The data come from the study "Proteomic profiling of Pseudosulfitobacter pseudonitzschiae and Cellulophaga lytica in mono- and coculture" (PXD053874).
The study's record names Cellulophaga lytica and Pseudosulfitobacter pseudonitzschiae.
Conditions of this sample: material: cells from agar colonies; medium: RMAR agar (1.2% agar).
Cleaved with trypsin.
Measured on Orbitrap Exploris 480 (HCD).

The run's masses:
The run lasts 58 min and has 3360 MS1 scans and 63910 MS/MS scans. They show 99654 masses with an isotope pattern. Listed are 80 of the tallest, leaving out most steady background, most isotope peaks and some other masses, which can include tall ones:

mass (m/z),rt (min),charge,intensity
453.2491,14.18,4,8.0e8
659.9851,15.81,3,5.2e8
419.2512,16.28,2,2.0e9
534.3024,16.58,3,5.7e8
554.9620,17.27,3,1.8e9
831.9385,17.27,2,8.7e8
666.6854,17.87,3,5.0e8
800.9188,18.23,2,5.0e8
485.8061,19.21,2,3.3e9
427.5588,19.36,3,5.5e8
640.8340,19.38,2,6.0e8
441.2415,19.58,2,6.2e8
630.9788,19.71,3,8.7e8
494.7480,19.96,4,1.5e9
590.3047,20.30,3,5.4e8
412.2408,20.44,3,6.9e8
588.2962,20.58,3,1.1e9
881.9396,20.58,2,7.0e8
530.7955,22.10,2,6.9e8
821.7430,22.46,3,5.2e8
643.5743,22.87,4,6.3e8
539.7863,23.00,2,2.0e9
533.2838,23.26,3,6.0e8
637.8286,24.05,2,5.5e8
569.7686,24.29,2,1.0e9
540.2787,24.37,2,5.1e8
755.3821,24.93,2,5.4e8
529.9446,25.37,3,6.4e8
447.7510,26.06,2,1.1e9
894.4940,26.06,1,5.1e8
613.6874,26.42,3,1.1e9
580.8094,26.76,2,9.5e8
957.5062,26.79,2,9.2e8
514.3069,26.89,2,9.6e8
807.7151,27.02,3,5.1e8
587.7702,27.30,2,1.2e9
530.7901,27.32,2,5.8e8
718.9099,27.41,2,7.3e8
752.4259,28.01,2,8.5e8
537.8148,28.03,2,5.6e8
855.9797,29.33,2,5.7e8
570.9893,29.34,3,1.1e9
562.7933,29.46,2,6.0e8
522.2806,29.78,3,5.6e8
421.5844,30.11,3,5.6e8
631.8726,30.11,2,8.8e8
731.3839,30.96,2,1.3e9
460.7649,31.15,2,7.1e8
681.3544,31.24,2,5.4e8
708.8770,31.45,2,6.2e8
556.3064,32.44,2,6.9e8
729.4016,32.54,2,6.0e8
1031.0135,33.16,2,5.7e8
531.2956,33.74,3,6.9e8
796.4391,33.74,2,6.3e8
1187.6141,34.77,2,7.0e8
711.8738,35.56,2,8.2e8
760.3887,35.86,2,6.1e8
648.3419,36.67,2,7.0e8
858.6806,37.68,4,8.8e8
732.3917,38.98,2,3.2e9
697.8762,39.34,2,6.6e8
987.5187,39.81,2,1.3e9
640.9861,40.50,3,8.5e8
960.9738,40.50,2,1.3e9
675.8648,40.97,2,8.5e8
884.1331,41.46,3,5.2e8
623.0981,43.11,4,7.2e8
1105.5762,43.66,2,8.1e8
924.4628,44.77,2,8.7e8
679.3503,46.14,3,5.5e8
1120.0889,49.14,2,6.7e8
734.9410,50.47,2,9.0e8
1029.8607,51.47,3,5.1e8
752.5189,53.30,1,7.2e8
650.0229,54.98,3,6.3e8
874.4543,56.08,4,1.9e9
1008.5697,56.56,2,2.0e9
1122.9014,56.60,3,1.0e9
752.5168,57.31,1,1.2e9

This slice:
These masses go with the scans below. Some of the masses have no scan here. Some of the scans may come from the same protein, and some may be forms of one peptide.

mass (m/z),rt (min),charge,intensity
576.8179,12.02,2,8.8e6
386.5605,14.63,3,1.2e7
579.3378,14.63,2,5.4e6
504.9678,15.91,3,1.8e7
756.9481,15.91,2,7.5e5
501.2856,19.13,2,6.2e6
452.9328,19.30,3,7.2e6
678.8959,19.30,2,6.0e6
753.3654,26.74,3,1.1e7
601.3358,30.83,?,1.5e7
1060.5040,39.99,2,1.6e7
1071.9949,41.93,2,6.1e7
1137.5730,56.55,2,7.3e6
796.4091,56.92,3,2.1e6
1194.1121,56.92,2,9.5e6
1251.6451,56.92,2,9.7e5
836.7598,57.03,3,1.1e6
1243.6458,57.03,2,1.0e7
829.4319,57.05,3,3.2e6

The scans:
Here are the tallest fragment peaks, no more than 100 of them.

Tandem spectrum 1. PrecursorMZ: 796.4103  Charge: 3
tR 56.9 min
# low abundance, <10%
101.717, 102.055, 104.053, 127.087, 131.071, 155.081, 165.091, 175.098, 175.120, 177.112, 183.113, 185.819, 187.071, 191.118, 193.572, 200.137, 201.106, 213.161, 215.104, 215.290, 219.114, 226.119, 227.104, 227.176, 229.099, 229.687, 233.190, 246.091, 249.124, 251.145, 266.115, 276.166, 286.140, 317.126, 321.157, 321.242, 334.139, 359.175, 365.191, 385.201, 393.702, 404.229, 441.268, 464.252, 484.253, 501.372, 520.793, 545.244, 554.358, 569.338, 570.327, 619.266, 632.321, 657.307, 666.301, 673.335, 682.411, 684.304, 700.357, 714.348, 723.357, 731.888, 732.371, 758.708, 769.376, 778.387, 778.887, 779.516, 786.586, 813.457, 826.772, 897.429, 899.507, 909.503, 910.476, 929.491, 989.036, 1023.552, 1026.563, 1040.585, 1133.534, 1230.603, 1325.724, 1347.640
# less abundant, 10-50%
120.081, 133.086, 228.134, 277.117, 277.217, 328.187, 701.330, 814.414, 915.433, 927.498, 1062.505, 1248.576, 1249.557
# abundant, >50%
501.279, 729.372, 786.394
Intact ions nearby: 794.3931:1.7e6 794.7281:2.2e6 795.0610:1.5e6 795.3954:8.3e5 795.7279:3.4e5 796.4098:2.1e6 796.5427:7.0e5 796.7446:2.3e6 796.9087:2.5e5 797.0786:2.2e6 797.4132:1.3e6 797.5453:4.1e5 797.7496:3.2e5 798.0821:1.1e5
Assignment: LNMADGVLLLVDAFEGPMPQTR
Confidence: 99%
Could also be: -
Fragment assignments: y7 at 786.394, y6 at 729.372, y4 at 501.279, y8 at 915.433, immonium F at 120.081, y9 at 1062.505, b9 at 927.498, y11 at 1248.576, b2 at 228.134, b8 at 814.414, b7 at 701.330, int. LVD at 328.187, int. FE at 277.117, b9-NH3 at 910.476, y10 at 1133.534, b10 at 1040.585, y12 at 1347.640, b7-NH3 at 684.304, y6++ at 365.191, int. DAF at 334.139, y7++ at 393.702, b10-NH3 at 1023.552, b3 at 359.175, int. VDA at 286.140, y4++ at 251.145, y14-NH3++ at 778.887, y5 at 632.321, y2 at 276.166, immonium E at 102.055, y4-NH3 at 484.253, y3 at 404.229, int. PM-CO at 201.106, int. VD at 215.104, y1 at 175.120, int. GP at 155.081, int. PM at 229.099, y7-NH3 at 769.376, int. AD at 187.071, int. AF at 219.114, y8-H2O at 897.429, a7 at 673.335, int. LL at 227.176, b5 at 545.244, b13 at 1325.724, int. AF-CO at 191.118, int. VL at 213.161, a9 at 899.507, int. FE-CO at 249.124, immonium M at 104.053, a2 at 200.137, int. NM at 246.091, int. NMA at 317.126, int. GP-CO at 127.087, int. PQ at 226.119

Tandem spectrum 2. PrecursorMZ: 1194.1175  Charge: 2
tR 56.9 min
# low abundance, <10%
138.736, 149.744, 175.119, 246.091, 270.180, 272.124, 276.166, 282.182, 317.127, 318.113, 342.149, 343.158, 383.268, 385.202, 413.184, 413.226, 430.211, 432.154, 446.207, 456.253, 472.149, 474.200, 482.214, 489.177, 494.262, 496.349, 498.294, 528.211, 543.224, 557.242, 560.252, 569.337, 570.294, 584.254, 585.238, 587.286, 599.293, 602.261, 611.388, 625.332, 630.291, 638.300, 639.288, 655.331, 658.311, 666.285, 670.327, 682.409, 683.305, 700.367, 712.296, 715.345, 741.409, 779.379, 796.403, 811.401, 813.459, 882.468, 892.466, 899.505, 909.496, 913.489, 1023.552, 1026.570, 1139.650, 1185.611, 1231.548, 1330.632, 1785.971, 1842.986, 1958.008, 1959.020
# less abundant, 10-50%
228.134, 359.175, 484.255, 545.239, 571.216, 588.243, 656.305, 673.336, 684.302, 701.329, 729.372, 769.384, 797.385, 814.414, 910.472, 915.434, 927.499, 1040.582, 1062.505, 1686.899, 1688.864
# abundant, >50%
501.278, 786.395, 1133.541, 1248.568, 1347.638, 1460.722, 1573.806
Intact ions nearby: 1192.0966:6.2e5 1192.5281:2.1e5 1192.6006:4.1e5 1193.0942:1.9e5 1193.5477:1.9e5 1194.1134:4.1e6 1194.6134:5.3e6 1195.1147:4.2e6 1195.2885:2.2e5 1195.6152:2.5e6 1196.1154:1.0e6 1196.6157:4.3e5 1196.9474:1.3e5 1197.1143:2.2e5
Same neutral mass as scan 1, in a different charge state and at about the same time. Recurring here: scan 1's y4, y6, y7, y8, y9, y10, y11 and y12.
Assignment: LNMADGVLLLVDAFEGPMPQTR
Confidence: 99%
Could also be: -
Fragment assignments: y11 at 1248.568, y12 at 1347.638, y7 at 786.395, y13 at 1460.722, y4 at 501.278, y10 at 1133.541, y14 at 1573.806, y15 at 1686.899, b7-NH3 at 684.302, y8 at 915.434, y9 at 1062.505, b7 at 701.329, b2 at 228.134, b8 at 814.414, b8-NH3 at 797.385, b9 at 927.499, y6 at 729.372, b3 at 359.175, b9-NH3 at 910.472, a7 at 673.336, b10 at 1040.582, b5 at 545.239, y4-NH3 at 484.255, int. NMAD at 432.154, b6-NH3 at 585.238, b6 at 602.261, b8-H2O at 796.403, y1 at 175.119, y2 at 276.166, b4 at 430.211, b10-NH3 at 1023.552, y18 M+1 at 1959.020, y17 at 1842.986, int. NM at 246.091, int. DGV at 272.124, a9 at 899.505, int. GVLL at 383.268, int. GVL at 270.180, b5-NH3 at 528.211, int. MAD at 318.113, y18 at 1958.008, b11 at 1139.650, int. NMA at 317.127, y11-NH3 at 1231.548, b6-H2O at 584.254, b3-NH3 at 342.149, b4-NH3 at 413.184, y16 at 1785.971, y17-NH3++ at 913.489

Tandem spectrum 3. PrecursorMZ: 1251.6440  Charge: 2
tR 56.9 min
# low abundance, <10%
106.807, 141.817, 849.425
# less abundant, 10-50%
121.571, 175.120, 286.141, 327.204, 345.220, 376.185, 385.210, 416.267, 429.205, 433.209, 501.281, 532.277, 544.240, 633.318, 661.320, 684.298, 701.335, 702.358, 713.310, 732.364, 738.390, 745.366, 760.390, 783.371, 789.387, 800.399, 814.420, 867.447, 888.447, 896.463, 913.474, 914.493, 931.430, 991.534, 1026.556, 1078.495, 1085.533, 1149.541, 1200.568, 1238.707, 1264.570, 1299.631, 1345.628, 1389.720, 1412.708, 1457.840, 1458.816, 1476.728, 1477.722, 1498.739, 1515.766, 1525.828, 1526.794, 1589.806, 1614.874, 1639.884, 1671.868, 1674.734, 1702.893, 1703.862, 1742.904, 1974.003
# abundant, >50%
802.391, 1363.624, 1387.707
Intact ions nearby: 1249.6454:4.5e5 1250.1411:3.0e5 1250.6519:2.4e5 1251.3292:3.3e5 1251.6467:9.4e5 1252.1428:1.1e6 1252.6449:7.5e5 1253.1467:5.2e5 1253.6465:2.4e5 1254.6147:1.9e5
Compared with scan 2, the neutral mass is about 115.05 Da heavier. The two peak together, so the shorter may have broken off the longer in the ion source. Shared peaks include that scan's y1 and y4. Moved by the same mass: scan 2's y11 to 1363.624 (y12 here).
Assignment: VLNMADGVLLLVDAFEGPM[+15.9949]PQTR
Confidence: 99%
Could also be: -
Fragment assignments: y7 at 802.391, y12 at 1363.624, y11 at 1264.570, b8 at 800.399, b9 at 913.474, y10 at 1149.541, y11-CH4SO at 1200.568, y13 M+1 at 1477.722, y13 at 1476.728, y4 at 501.281, b3 at 327.204, y8 at 931.430, y12-CH4SO at 1299.631, b7 at 701.335, y14 at 1589.806, b10 at 1026.556, b7-NH3 at 684.298, y9 at 1078.495, y15 at 1702.893, b8-NH3 at 783.371, y7-CH4SO at 738.390, int. VDA at 286.141, b12 at 1238.707, int. DGVL at 385.210, y1 at 175.120, y18 at 1974.003, y12-H2O at 1345.628, int. VDAF at 433.209, y6 at 745.366, b9-NH3 at 896.463

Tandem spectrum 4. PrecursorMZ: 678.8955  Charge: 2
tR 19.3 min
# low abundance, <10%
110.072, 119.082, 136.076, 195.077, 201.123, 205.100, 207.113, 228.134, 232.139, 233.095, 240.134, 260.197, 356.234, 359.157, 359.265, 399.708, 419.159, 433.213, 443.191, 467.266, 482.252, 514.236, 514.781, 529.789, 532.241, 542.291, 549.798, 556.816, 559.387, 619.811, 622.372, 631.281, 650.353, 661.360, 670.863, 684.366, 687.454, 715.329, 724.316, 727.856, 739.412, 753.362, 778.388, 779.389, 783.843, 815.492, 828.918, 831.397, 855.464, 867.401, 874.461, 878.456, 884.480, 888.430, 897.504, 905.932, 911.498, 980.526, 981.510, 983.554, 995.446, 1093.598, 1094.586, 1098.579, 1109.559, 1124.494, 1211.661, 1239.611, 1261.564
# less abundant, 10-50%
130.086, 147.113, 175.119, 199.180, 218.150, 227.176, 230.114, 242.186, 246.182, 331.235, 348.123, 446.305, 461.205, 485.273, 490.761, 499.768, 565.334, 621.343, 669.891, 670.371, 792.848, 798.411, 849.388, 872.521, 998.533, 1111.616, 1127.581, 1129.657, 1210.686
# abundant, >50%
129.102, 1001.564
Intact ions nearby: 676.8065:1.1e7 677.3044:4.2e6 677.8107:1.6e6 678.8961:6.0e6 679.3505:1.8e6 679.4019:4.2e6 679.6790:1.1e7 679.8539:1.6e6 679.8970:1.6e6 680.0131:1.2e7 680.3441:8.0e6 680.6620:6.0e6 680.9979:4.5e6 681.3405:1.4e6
Assignment: GGLKEGQQISLVK
Confidence: 99%
Could also be: -
Fragment assignments: y1-H2O at 129.102, y9 at 1001.564, y8 at 872.521, y10++ at 565.334, y1 at 147.113, b10 at 998.533, y2 at 246.182, y4 at 446.305, b5 at 485.273, b11 at 1111.616, b10-H2O++ at 490.761, y10 at 1129.657, b12 at 1210.686, parent-H2O++ at 669.891, y1-NH3 at 130.086, b8 at 798.411, b10++ at 499.768, int. LK at 242.186, b9 at 911.498, y9-H2O at 983.554, b10-H2O at 980.526, b5-H2O at 467.266, b8++ at 399.708, y3 at 359.265, int. IS at 201.123, b10-NH3 at 981.510, y5 at 559.387, b4 at 356.234, b3 at 228.134, b11-H2O at 1093.598, y7 at 815.492, y10-NH3++ at 556.816, int. EGQQ at 443.191, b6 at 542.291, b11-NH3 at 1094.586

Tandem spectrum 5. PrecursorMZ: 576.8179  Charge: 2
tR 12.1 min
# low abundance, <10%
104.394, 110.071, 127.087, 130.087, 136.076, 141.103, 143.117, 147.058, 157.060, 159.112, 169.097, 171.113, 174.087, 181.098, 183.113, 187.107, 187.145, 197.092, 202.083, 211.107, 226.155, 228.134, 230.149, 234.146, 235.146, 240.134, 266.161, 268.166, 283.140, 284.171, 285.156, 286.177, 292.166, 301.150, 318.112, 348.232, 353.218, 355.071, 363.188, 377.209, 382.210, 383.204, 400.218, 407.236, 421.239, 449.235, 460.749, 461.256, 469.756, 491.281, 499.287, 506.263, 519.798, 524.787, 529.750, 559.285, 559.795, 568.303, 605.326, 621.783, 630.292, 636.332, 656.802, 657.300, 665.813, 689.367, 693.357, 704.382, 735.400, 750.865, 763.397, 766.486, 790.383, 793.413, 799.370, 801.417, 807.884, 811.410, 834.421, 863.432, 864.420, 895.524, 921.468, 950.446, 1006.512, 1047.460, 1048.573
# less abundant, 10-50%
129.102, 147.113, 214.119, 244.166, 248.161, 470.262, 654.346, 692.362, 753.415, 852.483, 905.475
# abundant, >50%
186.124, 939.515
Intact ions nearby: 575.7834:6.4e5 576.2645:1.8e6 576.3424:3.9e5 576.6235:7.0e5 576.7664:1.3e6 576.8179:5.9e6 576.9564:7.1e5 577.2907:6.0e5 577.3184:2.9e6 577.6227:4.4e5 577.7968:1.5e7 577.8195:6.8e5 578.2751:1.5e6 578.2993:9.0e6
Assignment: NVSVVYKDTK
Confidence: 99%
Could also be: -
Fragment assignments: y8 at 939.515, a2 at 186.124, b2 at 214.119, y6 at 753.415, y2 at 248.161, y5 at 654.346, y7 at 852.483, y1-H2O at 129.102, b8 at 905.475, y8++ at 470.262, y1 at 147.113, b3-H2O at 283.140, y4 at 491.281, b4-H2O at 382.210, int. VS-H2O at 169.097, b3 at 301.150, int. VSV at 286.177, int. YK at 292.166, immonium Y at 136.076, y3 at 363.188, int. VYKD at 506.263, int. VS at 187.107, y1-NH3 at 130.087, int. VS-CO at 159.112, y9++ at 519.798, b4 at 400.218, y2-H2O at 230.149, b5 at 499.287, int. VSV-H2O at 268.166, parent-NH3++ at 568.303, y6-H2O at 735.400, y5-H2O at 636.332, y6++ at 377.209, y8-H2O++ at 461.256, b2-NH3 at 197.092, b9 at 1006.512

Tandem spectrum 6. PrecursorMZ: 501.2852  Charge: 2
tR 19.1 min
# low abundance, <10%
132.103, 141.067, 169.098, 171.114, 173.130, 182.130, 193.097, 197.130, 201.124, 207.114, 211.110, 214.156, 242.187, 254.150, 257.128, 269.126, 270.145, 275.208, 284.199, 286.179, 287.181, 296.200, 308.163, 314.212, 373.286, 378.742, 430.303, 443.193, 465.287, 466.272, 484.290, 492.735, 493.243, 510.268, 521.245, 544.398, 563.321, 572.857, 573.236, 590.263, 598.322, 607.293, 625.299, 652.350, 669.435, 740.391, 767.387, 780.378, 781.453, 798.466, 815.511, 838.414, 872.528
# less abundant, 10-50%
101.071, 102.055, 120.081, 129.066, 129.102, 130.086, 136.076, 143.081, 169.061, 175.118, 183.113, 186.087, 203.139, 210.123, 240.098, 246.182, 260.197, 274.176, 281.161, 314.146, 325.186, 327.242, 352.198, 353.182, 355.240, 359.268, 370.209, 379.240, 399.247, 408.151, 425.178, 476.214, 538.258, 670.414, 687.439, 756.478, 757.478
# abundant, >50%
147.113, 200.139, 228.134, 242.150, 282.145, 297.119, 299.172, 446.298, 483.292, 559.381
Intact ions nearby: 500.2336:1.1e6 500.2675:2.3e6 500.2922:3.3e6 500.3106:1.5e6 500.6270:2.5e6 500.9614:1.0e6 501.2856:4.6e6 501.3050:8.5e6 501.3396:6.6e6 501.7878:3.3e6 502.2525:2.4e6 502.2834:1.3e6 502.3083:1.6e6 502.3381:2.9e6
Relative to scan 4, this peptide measures about 355.22 Da lighter. Shared peaks include that scan's y1, y2, y3, y4, y5, y7 and y8. Shifted by that mass: scan 4's b8 to 443.193 (b4 here).
Assignment: EGQQISLVK
Confidence: 99%
Could also be: -
Fragment assignments: y4 at 446.298, y1 at 147.113, b3-H2O at 297.119, y5 at 559.381, y6 at 687.439, y1-H2O at 129.102, int. QQI at 370.209, y2 at 246.182, b4-H2O at 425.178, immonium Q at 101.071, y6-NH3 at 670.414, y1-NH3 at 130.086, b2-H2O at 169.061, int. GQQ at 314.146, y7-H2O++ at 399.247, y3 at 359.268, a1 at 102.055, b5-H2O at 538.258, y7-NH3 at 798.466, y7 at 815.511, y8 at 872.528, y6-H2O at 669.435, b4 at 443.193, b6-H2O at 625.299

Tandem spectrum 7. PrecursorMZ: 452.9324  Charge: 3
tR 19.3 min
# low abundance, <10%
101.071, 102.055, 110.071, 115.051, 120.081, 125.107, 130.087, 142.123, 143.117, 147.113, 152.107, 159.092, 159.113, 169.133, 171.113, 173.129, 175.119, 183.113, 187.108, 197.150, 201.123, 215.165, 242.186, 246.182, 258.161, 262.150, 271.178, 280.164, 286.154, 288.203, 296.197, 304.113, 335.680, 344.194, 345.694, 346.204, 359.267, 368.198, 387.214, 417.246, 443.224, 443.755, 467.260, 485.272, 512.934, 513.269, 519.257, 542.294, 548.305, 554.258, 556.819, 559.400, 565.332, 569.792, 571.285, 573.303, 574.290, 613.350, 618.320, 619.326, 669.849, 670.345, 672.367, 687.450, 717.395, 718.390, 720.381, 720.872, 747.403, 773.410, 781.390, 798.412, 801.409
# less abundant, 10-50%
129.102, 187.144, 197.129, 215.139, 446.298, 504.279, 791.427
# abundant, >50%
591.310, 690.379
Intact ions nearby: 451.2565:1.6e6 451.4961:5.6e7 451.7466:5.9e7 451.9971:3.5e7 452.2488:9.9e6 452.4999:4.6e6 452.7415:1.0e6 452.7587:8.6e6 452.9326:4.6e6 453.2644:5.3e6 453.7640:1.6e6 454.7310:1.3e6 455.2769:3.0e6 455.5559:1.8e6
Same neutral mass as scan 4, in a different charge state and at about the same time. Recurring here: that scan's b5, b6, b8, y1, y2, y3, y4 and y10++.
Assignment: GGLKEGQQISLVK
Confidence: 99%
Could also be: -
Fragment assignments: y4-NH3++ at 215.139, y1-H2O at 129.102, y4 at 446.298, y1 at 147.113, immonium Q at 101.071, y2 at 246.182, b7 at 670.345, y10-NH3++ at 556.819, b8 at 798.412, y1-NH3 at 130.087, y10++ at 565.332, b2 at 115.051, b7++ at 335.680, y3 at 359.267, b6 at 542.294, b5 at 485.272, b8-NH3 at 781.390, immonium E at 102.055, b5-H2O at 467.260
Probable second peptide in the scan: LTVSSELR, charge 2, m/z 452.76; its peaks: y1 at 175.119, y2 at 288.203, y3 at 417.246, y4 at 504.279, y5 at 591.310, y6 at 690.379, y7 at 791.427

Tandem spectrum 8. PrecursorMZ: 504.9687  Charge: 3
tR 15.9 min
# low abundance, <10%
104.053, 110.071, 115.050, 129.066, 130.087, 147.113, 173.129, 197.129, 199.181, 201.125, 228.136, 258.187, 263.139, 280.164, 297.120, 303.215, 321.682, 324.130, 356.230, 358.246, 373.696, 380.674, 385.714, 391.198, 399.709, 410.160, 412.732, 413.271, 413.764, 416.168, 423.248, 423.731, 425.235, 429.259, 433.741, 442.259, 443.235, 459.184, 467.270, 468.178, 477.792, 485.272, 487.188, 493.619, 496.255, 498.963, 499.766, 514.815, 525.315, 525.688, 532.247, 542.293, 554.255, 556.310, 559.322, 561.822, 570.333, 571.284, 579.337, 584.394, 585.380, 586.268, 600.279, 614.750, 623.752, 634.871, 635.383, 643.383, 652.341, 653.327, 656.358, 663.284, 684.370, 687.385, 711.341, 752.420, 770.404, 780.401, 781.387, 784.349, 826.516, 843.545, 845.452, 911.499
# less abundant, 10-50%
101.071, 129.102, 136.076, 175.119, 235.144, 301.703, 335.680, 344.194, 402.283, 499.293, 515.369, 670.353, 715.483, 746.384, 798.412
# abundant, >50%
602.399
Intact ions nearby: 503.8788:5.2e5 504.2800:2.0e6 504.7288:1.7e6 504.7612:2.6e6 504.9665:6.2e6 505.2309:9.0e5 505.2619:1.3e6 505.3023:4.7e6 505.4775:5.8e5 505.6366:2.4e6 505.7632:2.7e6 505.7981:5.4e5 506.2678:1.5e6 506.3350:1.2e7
Relative to scan 4, the neutral mass is about 156.11 Da heavier. Recurring here: scan 4's b3, b4, b5, b6, b8, b8++, b9 and b10++. Shifted by that mass: that scan's y1 to 303.215 (y2 here), y2 to 402.283 (y3 here), y3 to 515.369 (y4 here), y4 to 602.399 (y5 here), y5 to 715.483 (y6 here).
Assignment: GGLKEGQQISLVKR
Confidence: 99%
Could also be: -
Fragment assignments: y5 at 602.399, b8 at 798.412, y6 at 715.483, b7 at 670.353, y4 at 515.369, y3 at 402.283, immonium Q at 101.071, y1 at 175.119, b7++ at 335.680, parent-NH3+++ at 499.293, y5++ at 301.703, y11++ at 643.383, b8++ at 399.709, b8-NH3 at 781.387, y7 at 843.545, y10++ at 579.337, y7-NH3++ at 413.764, y2 at 303.215, b6-NH3++ at 263.139, b5 at 485.272, b6 at 542.293, y11-NH3++ at 634.871, y6++ at 358.246, b2 at 115.050, b8-NH3++ at 391.198, y7-NH3 at 826.516, y4++ at 258.187, b8-H2O at 780.401, y9++ at 514.815, parent-H2O+++ at 498.963, y7-H2O++ at 413.271, int. IS-CO at 173.129, b3 at 228.136, b7-NH3 at 653.327, y10-H2O++ at 570.333, b9 at 911.499, y5-H2O at 584.394, y11+++ at 429.259, b11++ at 556.310, b4 at 356.230, b10++ at 499.766, int. IS at 201.125, y8-NH3++ at 477.792, b7-H2O at 652.341

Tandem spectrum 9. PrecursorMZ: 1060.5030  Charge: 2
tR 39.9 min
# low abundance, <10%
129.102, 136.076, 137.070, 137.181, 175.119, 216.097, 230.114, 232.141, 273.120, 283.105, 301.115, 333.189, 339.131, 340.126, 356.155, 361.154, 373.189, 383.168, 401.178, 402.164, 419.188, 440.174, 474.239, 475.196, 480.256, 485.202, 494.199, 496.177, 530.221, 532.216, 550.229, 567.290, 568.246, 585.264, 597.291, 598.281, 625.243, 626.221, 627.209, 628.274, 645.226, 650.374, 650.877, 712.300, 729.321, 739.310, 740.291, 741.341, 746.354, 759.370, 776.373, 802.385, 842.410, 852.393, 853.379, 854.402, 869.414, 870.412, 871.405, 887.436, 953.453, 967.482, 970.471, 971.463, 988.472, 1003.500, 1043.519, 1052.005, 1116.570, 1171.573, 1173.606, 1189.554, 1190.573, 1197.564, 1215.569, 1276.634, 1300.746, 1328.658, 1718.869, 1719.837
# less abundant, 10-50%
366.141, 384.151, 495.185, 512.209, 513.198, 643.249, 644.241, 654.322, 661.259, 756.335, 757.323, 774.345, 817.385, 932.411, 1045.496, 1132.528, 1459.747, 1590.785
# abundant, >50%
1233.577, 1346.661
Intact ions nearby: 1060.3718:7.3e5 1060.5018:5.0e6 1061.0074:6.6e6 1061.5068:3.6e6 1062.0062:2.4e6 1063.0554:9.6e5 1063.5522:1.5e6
Assignment: EGNTQMLITSLDYSSFTGR
Confidence: 99%
Could also be: -
Fragment assignments: y11 at 1233.577, y12 at 1346.661, y10 at 1132.528, y13 at 1459.747, y7 at 817.385, y8 at 932.411, b6-H2O at 643.249, y14 at 1590.785, b7-NH3 at 757.323, b5-H2O at 512.209, y9 at 1045.496, b6-NH3 at 644.241, b4-H2O at 384.151, y6 at 654.322, b7-H2O at 756.335, b5-NH3 at 513.198, b6 at 661.259, b7 at 774.345, b5 at 530.221, b4 at 402.164, y5 at 567.290, b8 at 887.436, b3-H2O at 283.105, y3 at 333.189, int. GNTQ at 401.178, int. TQ at 230.114, y2 at 232.141, b3 at 301.115, y4 at 480.256, y11-H2O at 1215.569, b8-H2O at 869.414, int. NT at 216.097, y1 at 175.119, immonium Y at 136.076, int. TQML at 474.239, int. QML at 373.189, a3 at 273.120, int. TQM at 361.154, y12-H2O at 1328.658, b9-H2O at 970.471, a7 at 746.354, int. YSSF at 485.202, int. NTQM at 475.196, b9 at 988.472, b11-NH3 at 1171.573

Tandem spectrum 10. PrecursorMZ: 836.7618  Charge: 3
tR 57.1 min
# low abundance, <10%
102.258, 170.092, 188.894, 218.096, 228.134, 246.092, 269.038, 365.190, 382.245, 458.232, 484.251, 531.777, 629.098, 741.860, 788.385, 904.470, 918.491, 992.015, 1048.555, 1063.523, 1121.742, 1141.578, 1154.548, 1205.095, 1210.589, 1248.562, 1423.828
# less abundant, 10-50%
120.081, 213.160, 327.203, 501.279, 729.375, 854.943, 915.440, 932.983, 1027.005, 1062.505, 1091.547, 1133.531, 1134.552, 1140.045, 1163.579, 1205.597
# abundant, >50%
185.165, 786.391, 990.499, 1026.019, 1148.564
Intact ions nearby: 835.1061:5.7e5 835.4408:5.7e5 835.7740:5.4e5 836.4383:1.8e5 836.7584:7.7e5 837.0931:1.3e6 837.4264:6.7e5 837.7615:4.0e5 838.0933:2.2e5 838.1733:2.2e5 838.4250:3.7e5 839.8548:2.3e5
Relative to scan 2, this peptide measures about 121.04 Da heavier. Recurring here: that scan's y4, y6, y7, y8, y9 and y10.
Assignment: VLNMADGVLLLVDAFEGPMPQTR, carrying a sodium ion in place of a proton (+21.982 Da) at an undetermined site
Confidence: 90%
Could also be: -
Fragment assignments: y21++ at 1148.564, y19++ at 1026.019, y18++ at 990.499, y7 at 786.391, a2 at 185.165, b3 at 327.203, y17++ at 932.983, b2 at 213.160, y20++ at 1091.547, y6 at 729.375, y8 at 915.440, y4 at 501.279, y10 at 1133.531, y15++ at 854.943, y21-NH3++ at 1140.045, immonium F at 120.081, y22++ M+1 at 1205.597, y9 at 1062.505, int. NM-CO at 218.096, y16++ at 904.470, y22++ at 1205.095, int. NM at 246.092, int. LN at 228.134, y6++ at 365.190, y13++ at 741.860, y4-NH3 at 484.251

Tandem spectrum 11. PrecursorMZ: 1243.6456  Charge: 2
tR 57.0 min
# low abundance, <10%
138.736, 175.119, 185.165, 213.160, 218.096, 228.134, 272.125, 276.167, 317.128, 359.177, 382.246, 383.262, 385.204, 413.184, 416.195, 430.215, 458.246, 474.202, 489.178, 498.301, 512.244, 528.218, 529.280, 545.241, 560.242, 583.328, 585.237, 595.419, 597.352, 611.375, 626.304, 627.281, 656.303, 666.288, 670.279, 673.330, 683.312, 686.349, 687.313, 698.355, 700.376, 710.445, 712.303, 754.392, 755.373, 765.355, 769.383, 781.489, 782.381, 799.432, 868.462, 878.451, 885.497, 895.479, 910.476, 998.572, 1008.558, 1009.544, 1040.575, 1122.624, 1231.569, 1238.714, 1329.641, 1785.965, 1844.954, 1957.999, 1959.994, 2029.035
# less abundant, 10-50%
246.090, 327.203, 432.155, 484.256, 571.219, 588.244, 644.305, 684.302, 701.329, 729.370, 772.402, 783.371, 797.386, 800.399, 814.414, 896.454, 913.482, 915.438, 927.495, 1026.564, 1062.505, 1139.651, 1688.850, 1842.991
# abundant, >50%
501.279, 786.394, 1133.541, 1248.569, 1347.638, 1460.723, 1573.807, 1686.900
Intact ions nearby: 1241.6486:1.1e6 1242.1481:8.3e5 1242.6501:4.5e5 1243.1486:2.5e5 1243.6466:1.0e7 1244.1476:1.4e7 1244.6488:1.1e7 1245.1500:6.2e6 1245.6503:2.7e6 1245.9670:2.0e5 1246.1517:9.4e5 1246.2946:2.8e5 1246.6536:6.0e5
Relative to scan 3, this peptide measures about 16.00 Da lighter. The peaks in common include that scan's b3, b7, b8, b9, b10, b12, y1 and y4. Moved by the same mass: that scan's y6 to 729.370, y7 to 786.394, y8 to 915.438, y9 to 1062.505, y10 to 1133.541.
Assignment: VLNMADGVLLLVDAFEGPMPQTR
Confidence: 99%
Could also be: -
Fragment assignments: y7 at 786.394, y12 at 1347.638, y11 at 1248.569, y13 at 1460.723, y4 at 501.279, y15 at 1686.900, y14 at 1573.807, y10 at 1133.541, b3 at 327.203, b8 at 800.399, y8 at 915.438, y9 at 1062.505, b9 at 913.482, b8-NH3 at 783.371, b10 at 1026.564, b7-NH3 at 684.302, y6 at 729.370, b7 at 701.329, b9-NH3 at 896.454, b11 at 1139.651, a8 at 772.402, y17 at 1842.991, int. NMAD at 432.155, b6 at 644.305, int. NM at 246.090, y4-NH3 at 484.256, b10-NH3 at 1009.544, b5 at 529.280, b2 at 213.160, y18 at 1957.999, b4 at 458.246, b7-H2O at 683.312, y2 at 276.167, b9-H2O at 895.479, int. NMA at 317.128, b8-H2O at 782.381, int. LNM at 359.177, a7 at 673.330, y1 at 175.119, a2 at 185.165, int. LNMA at 430.215, int. LN at 228.134, y16 at 1785.965, b11-NH3 at 1122.624, int. NM-CO at 218.096, b10-H2O at 1008.558, y19 at 2029.035, b6-NH3 at 627.281, b12 at 1238.714, a10 at 998.572, int. DGV at 272.125

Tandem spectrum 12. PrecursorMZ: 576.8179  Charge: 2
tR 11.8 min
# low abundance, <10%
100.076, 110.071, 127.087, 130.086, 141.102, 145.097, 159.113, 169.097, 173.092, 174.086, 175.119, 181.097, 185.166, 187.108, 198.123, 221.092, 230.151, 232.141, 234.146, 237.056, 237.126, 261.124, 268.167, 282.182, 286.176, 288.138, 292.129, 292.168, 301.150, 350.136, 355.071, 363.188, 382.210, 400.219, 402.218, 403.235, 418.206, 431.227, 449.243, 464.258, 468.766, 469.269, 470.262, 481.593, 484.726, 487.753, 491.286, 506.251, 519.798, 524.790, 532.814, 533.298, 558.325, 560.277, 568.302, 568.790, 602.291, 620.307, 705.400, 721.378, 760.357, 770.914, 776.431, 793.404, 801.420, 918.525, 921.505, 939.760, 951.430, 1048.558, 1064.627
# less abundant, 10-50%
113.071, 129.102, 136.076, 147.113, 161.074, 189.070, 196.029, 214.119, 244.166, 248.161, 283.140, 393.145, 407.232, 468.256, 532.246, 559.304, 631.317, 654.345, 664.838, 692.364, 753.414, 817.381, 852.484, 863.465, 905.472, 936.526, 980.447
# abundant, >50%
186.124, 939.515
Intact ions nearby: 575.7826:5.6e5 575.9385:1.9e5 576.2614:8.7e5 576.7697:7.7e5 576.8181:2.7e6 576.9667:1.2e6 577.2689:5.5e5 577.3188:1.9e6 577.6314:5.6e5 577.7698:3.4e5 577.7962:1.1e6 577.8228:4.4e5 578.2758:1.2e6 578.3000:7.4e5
Same precursor as scan 5 and at about the same time. Shared peaks include that scan's y3, y4, y5, y6, y7, y8, y8++ and y9++.
Assignment: NVSVVYKDTK
Confidence: 99%
Could also be: -
Fragment assignments: a2 at 186.124, y8 at 939.515, immonium Y at 136.076, b2 at 214.119, y1-H2O at 129.102, y6 at 753.414, y2 at 248.161, y5 at 654.345, y7 at 852.484, y1 at 147.113, b3-H2O at 283.140, b8 at 905.472, y4 at 491.286, y3 at 363.188, int. VS-H2O at 169.097, b4-H2O at 382.210, y8++ at 470.262, int. YK at 292.168, b3 at 301.150, int. VSV at 286.176, y1-NH3 at 130.086, int. VS at 187.108, int. VSV-H2O at 268.167, y8-H2O at 921.505, y2-H2O at 230.151, int. VS-CO at 159.113, y9++ at 519.798, parent-NH3++ at 568.302, b4 at 400.219, int. SVVY at 449.243
Probable second peptide in the scan: ATYGEVNGEGR, charge 2, m/z 576.77; its peaks: b2 at 173.092, y1 at 175.119, y2 at 232.141, y4 at 418.206, y5 at 532.246, y6 at 631.317, y7 at 760.357, y8 at 817.381, y9 at 980.447

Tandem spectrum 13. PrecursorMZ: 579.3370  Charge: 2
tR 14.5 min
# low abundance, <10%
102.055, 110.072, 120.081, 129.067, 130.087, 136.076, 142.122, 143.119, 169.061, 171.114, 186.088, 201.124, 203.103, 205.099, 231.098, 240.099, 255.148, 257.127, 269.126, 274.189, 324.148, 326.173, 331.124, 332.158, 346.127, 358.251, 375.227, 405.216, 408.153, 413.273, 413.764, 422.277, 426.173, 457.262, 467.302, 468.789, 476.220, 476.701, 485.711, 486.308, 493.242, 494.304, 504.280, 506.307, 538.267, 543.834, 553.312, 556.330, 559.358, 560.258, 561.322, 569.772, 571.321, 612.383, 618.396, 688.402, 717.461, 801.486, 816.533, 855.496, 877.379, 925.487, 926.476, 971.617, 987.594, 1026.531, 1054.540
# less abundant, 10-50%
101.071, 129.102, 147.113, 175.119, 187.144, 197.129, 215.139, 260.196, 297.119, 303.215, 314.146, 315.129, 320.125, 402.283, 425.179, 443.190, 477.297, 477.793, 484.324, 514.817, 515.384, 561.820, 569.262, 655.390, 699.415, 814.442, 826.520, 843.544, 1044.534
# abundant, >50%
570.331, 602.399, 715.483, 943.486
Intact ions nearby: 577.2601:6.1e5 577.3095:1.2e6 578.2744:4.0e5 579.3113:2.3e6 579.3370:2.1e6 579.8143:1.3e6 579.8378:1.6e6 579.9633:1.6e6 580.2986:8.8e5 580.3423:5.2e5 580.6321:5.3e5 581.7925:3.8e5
Against scan 6, this peptide measures about 156.10 Da heavier. The peaks in common include scan 6's b4. Moved by the same mass: that scan's y1 to 303.215 (y2 here), y2 to 402.283 (y3 here), y4 to 602.399 (y5 here), y5 to 715.483 (y6 here), y6 to 843.544 (y7 here).
Assignment: EGQQISLVKR
Confidence: 99%
Could also be: -
Fragment assignments: y5 at 602.399, parent-H2O++ at 570.331, y6 at 715.483, y7 at 843.544, b3-H2O at 297.119, y1 at 175.119, b4-H2O at 425.179, y8-NH3++ at 477.793, immonium Q at 101.071, y3 at 402.283, y9++ at 514.817, int. GQQ at 314.146, y2 at 303.215, b4 at 443.190, y8-H2O++ at 477.297, b3 at 315.129, y7-NH3 at 826.520, y7-NH3++ at 413.764, b2-H2O at 169.061, a1 at 102.055, y9-NH3++ at 506.307, y8++ at 486.308, y7++ at 422.277, y7-H2O++ at 413.273, b5-H2O at 538.267, y6++ at 358.251, y8 at 971.617
Probable second peptide in the scan: ITEDSQPIVR, charge 2, m/z 579.31; its peaks: b2 at 215.139, y2 at 274.189, y4 at 484.324, y5 at 612.383, y6 at 699.415, y7 at 814.442, y8 at 943.486, y9 at 1044.534

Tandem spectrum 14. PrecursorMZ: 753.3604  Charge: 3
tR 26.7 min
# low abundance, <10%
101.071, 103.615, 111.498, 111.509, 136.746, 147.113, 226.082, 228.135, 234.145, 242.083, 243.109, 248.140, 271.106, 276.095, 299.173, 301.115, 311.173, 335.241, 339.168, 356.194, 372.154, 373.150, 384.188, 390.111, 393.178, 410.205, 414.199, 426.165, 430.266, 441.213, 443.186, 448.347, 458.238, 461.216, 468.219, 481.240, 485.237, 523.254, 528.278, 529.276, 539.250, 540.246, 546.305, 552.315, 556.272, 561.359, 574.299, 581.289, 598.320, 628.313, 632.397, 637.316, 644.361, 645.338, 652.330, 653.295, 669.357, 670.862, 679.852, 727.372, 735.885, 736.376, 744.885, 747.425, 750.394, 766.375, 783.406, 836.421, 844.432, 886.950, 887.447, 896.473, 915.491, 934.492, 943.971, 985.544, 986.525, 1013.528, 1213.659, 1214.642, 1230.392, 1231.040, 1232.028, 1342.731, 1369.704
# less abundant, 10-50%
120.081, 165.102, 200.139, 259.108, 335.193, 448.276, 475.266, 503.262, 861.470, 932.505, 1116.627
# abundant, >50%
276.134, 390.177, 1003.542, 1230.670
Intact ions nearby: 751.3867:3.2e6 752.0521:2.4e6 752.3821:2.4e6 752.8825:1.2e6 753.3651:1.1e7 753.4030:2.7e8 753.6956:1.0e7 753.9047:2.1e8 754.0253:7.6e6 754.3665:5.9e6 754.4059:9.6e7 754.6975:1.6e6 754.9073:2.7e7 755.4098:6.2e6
Assignment: ENQNTGDLILDNNDLERER
Confidence: 60%
Could also be: -
Fragment assignments: y14++ at 836.421, y15++ M+1 at 887.447, y15++ at 886.950, b3 at 372.154, y16++ at 943.971, y10++ at 637.316, b2-H2O at 226.082, y10-H2O++ at 628.313, immonium Q at 101.071, y8++ at 523.254, y12++ at 750.394
Probable second peptide in the scan: FQNIAANDAIITSK, charge 2, m/z 753.40; its peaks: y1 at 147.113, y2 at 234.145, b2 at 276.134, y3 at 335.193, b3 at 390.177, y4 at 448.276, b4 at 503.262, b5 at 574.299, b6 at 645.338, y7 at 747.425, y8 at 861.470, y9 at 932.505, y10 at 1003.542, y11 at 1116.627, y12 at 1230.670

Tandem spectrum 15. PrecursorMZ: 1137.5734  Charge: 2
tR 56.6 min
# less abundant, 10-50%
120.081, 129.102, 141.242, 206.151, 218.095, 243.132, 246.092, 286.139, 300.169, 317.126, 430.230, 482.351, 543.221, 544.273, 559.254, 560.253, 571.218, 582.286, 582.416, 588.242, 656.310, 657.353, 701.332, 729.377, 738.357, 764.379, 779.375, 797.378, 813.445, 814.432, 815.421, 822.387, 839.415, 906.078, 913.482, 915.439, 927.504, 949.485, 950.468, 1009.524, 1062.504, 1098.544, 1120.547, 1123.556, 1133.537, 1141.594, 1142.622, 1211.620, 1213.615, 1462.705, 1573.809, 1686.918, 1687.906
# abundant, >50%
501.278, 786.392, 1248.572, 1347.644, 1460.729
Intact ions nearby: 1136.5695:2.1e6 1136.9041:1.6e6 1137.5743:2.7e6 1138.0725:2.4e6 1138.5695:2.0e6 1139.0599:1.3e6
Relative to scan 1, this peptide measures about 113.08 Da lighter. Shared peaks include scan 1's y4, y6, y7, y8, y9, y10, y11 and y12. Shifted by that mass: that scan's b3 to 246.092 (b2 here), b7 to 588.242 (b6 here), b8 to 701.332 (b7 here), b10 to 927.504 (b9 here).
Assignment: NMADGVLLLVDAFEGPMPQTR
Confidence: 99%
Could also be: -
Fragment assignments: y7 at 786.392, y12 at 1347.644, y11 at 1248.572, y13 at 1460.729, y4 at 501.278, y14 at 1573.809, y10 at 1133.537, y8 at 915.439, y15 at 1686.918, y9 at 1062.504, b6 at 588.242, b7 at 701.332, immonium F at 120.081, b3 at 317.126, b8-NH3 at 797.378, y6 at 729.377, a6 at 560.253, y17-NH3++ at 913.482, b11 at 1141.594, b9 at 927.504, b2 at 246.092, int. VDA at 286.139, b10-NH3 at 1009.524, b6-NH3 at 571.218, a2 at 218.095

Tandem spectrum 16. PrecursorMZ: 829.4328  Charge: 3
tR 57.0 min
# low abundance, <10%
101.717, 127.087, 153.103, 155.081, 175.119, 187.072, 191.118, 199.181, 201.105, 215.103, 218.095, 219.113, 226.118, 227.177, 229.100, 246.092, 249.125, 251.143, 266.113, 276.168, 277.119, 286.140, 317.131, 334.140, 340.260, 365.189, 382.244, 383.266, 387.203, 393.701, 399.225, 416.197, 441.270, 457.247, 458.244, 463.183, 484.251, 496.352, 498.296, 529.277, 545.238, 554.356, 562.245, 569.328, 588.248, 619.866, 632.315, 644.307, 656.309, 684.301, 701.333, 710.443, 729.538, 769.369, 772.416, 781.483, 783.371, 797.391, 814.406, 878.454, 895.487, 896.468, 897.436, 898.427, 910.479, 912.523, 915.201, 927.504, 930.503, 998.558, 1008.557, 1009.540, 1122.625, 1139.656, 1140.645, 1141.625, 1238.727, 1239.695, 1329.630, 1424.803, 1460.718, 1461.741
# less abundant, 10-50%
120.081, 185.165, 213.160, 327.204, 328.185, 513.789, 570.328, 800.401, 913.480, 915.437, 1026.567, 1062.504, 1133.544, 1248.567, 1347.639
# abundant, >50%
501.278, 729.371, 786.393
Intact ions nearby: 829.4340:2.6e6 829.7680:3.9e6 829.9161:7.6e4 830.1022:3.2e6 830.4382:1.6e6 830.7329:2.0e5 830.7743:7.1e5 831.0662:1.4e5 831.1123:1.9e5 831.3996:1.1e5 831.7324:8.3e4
Same neutral mass as scan 11, in a different charge state and at about the same time. The peaks in common include scan 11's y6, y7, y8, y9, y10, y11, y12 and y13.
Assignment: VLNMADGVLLLVDAFEGPMPQTR
Confidence: 99%
Could also be: -
Fragment assignments: y7 at 786.393, y6 at 729.371, y4 at 501.278, y8 at 915.437, b10 at 1026.567, b9 at 913.480, immonium F at 120.081, y11 at 1248.567, y9 at 1062.504, b8 at 800.401, a2 at 185.165, b3 at 327.204, b2 at 213.160, y12 at 1347.639, int. LVD at 328.185, y10 at 1133.544, b8-NH3 at 783.371, int. FE at 277.119, b11 at 1139.656, int. DAF at 334.140, y8-H2O at 897.436, y4-NH3 at 484.251, y6++ at 365.189, b7 at 701.333, b10-NH3 at 1009.540, b7-NH3 at 684.301, int. VD at 215.103, int. VDA at 286.140, y5 at 632.315, y2 at 276.168, int. LLVD at 441.270, y7-NH3 at 769.369, y7++ at 393.701, int. LL at 227.177, b4 at 458.244, y13 at 1460.718, y4++ at 251.143, y1 at 175.119, b5 at 529.277, int. AF-CO at 191.118, int. PM-CO at 201.105, b6 at 644.307, int. AF at 219.113, int. LVDA at 399.225, int. DAFE at 463.183, int. NM at 246.092, int. AD at 187.072, int. NMA at 317.131, b11-NH3 at 1122.625, int. FE-CO at 249.125, b10-H2O at 1008.557, int. PM at 229.100, y3-NH3 at 387.203, int. LLL at 340.260, int. GP at 155.081, int. PQ at 226.118, int. GP-CO at 127.087, int. LL-CO at 199.181, y12-H2O at 1329.630, b12 at 1238.727, int. NM-CO at 218.095, int. GVLL at 383.266

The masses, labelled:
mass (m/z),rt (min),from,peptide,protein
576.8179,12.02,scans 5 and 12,NVSVVYKDTK,bipA
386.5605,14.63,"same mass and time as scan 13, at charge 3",EGQQISLVKR,bipA
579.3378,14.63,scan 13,EGQQISLVKR,bipA
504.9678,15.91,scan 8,GGLKEGQQISLVKR,bipA
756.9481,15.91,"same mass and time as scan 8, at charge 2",GGLKEGQQISLVKR,bipA
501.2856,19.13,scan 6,EGQQISLVK,bipA
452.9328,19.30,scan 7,GGLKEGQQISLVK,bipA
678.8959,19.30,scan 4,GGLKEGQQISLVK,bipA
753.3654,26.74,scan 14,ENQNTGDLILDNNDLERER (uncertain),"bipA, if the peptide is right"
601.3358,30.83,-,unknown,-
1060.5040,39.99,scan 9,EGNTQMLITSLDYSSFTGR,bipA
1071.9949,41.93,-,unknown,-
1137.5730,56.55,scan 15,NMADGVLLLVDAFEGPMPQTR,bipA
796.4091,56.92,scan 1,LNMADGVLLLVDAFEGPMPQTR,bipA
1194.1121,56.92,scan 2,LNMADGVLLLVDAFEGPMPQTR,bipA
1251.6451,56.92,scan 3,VLNMADGVLLLVDAFEGPM[+15.9949]PQTR,bipA
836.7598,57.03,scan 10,"VLNMADGVLLLVDAFEGPMPQTR, carrying a sodium ion in place of a proton (+21.982 Da) at an undetermined site",bipA
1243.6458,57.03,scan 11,VLNMADGVLLLVDAFEGPMPQTR,bipA
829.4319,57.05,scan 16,VLNMADGVLLLVDAFEGPMPQTR,bipA

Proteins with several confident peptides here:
- Scans 1, 2, 3, 4, 5, 6, 7, 8, 9, 10, 11, 12, 13, 15 and 16: 9 peptides of Large ribosomal subunit assembly factor BipA (bipA, F0RG99). These scans cover residues 59-68, 87-109, 200-218 and 227-240 of its 599 residues. Scan 14 may belong here too.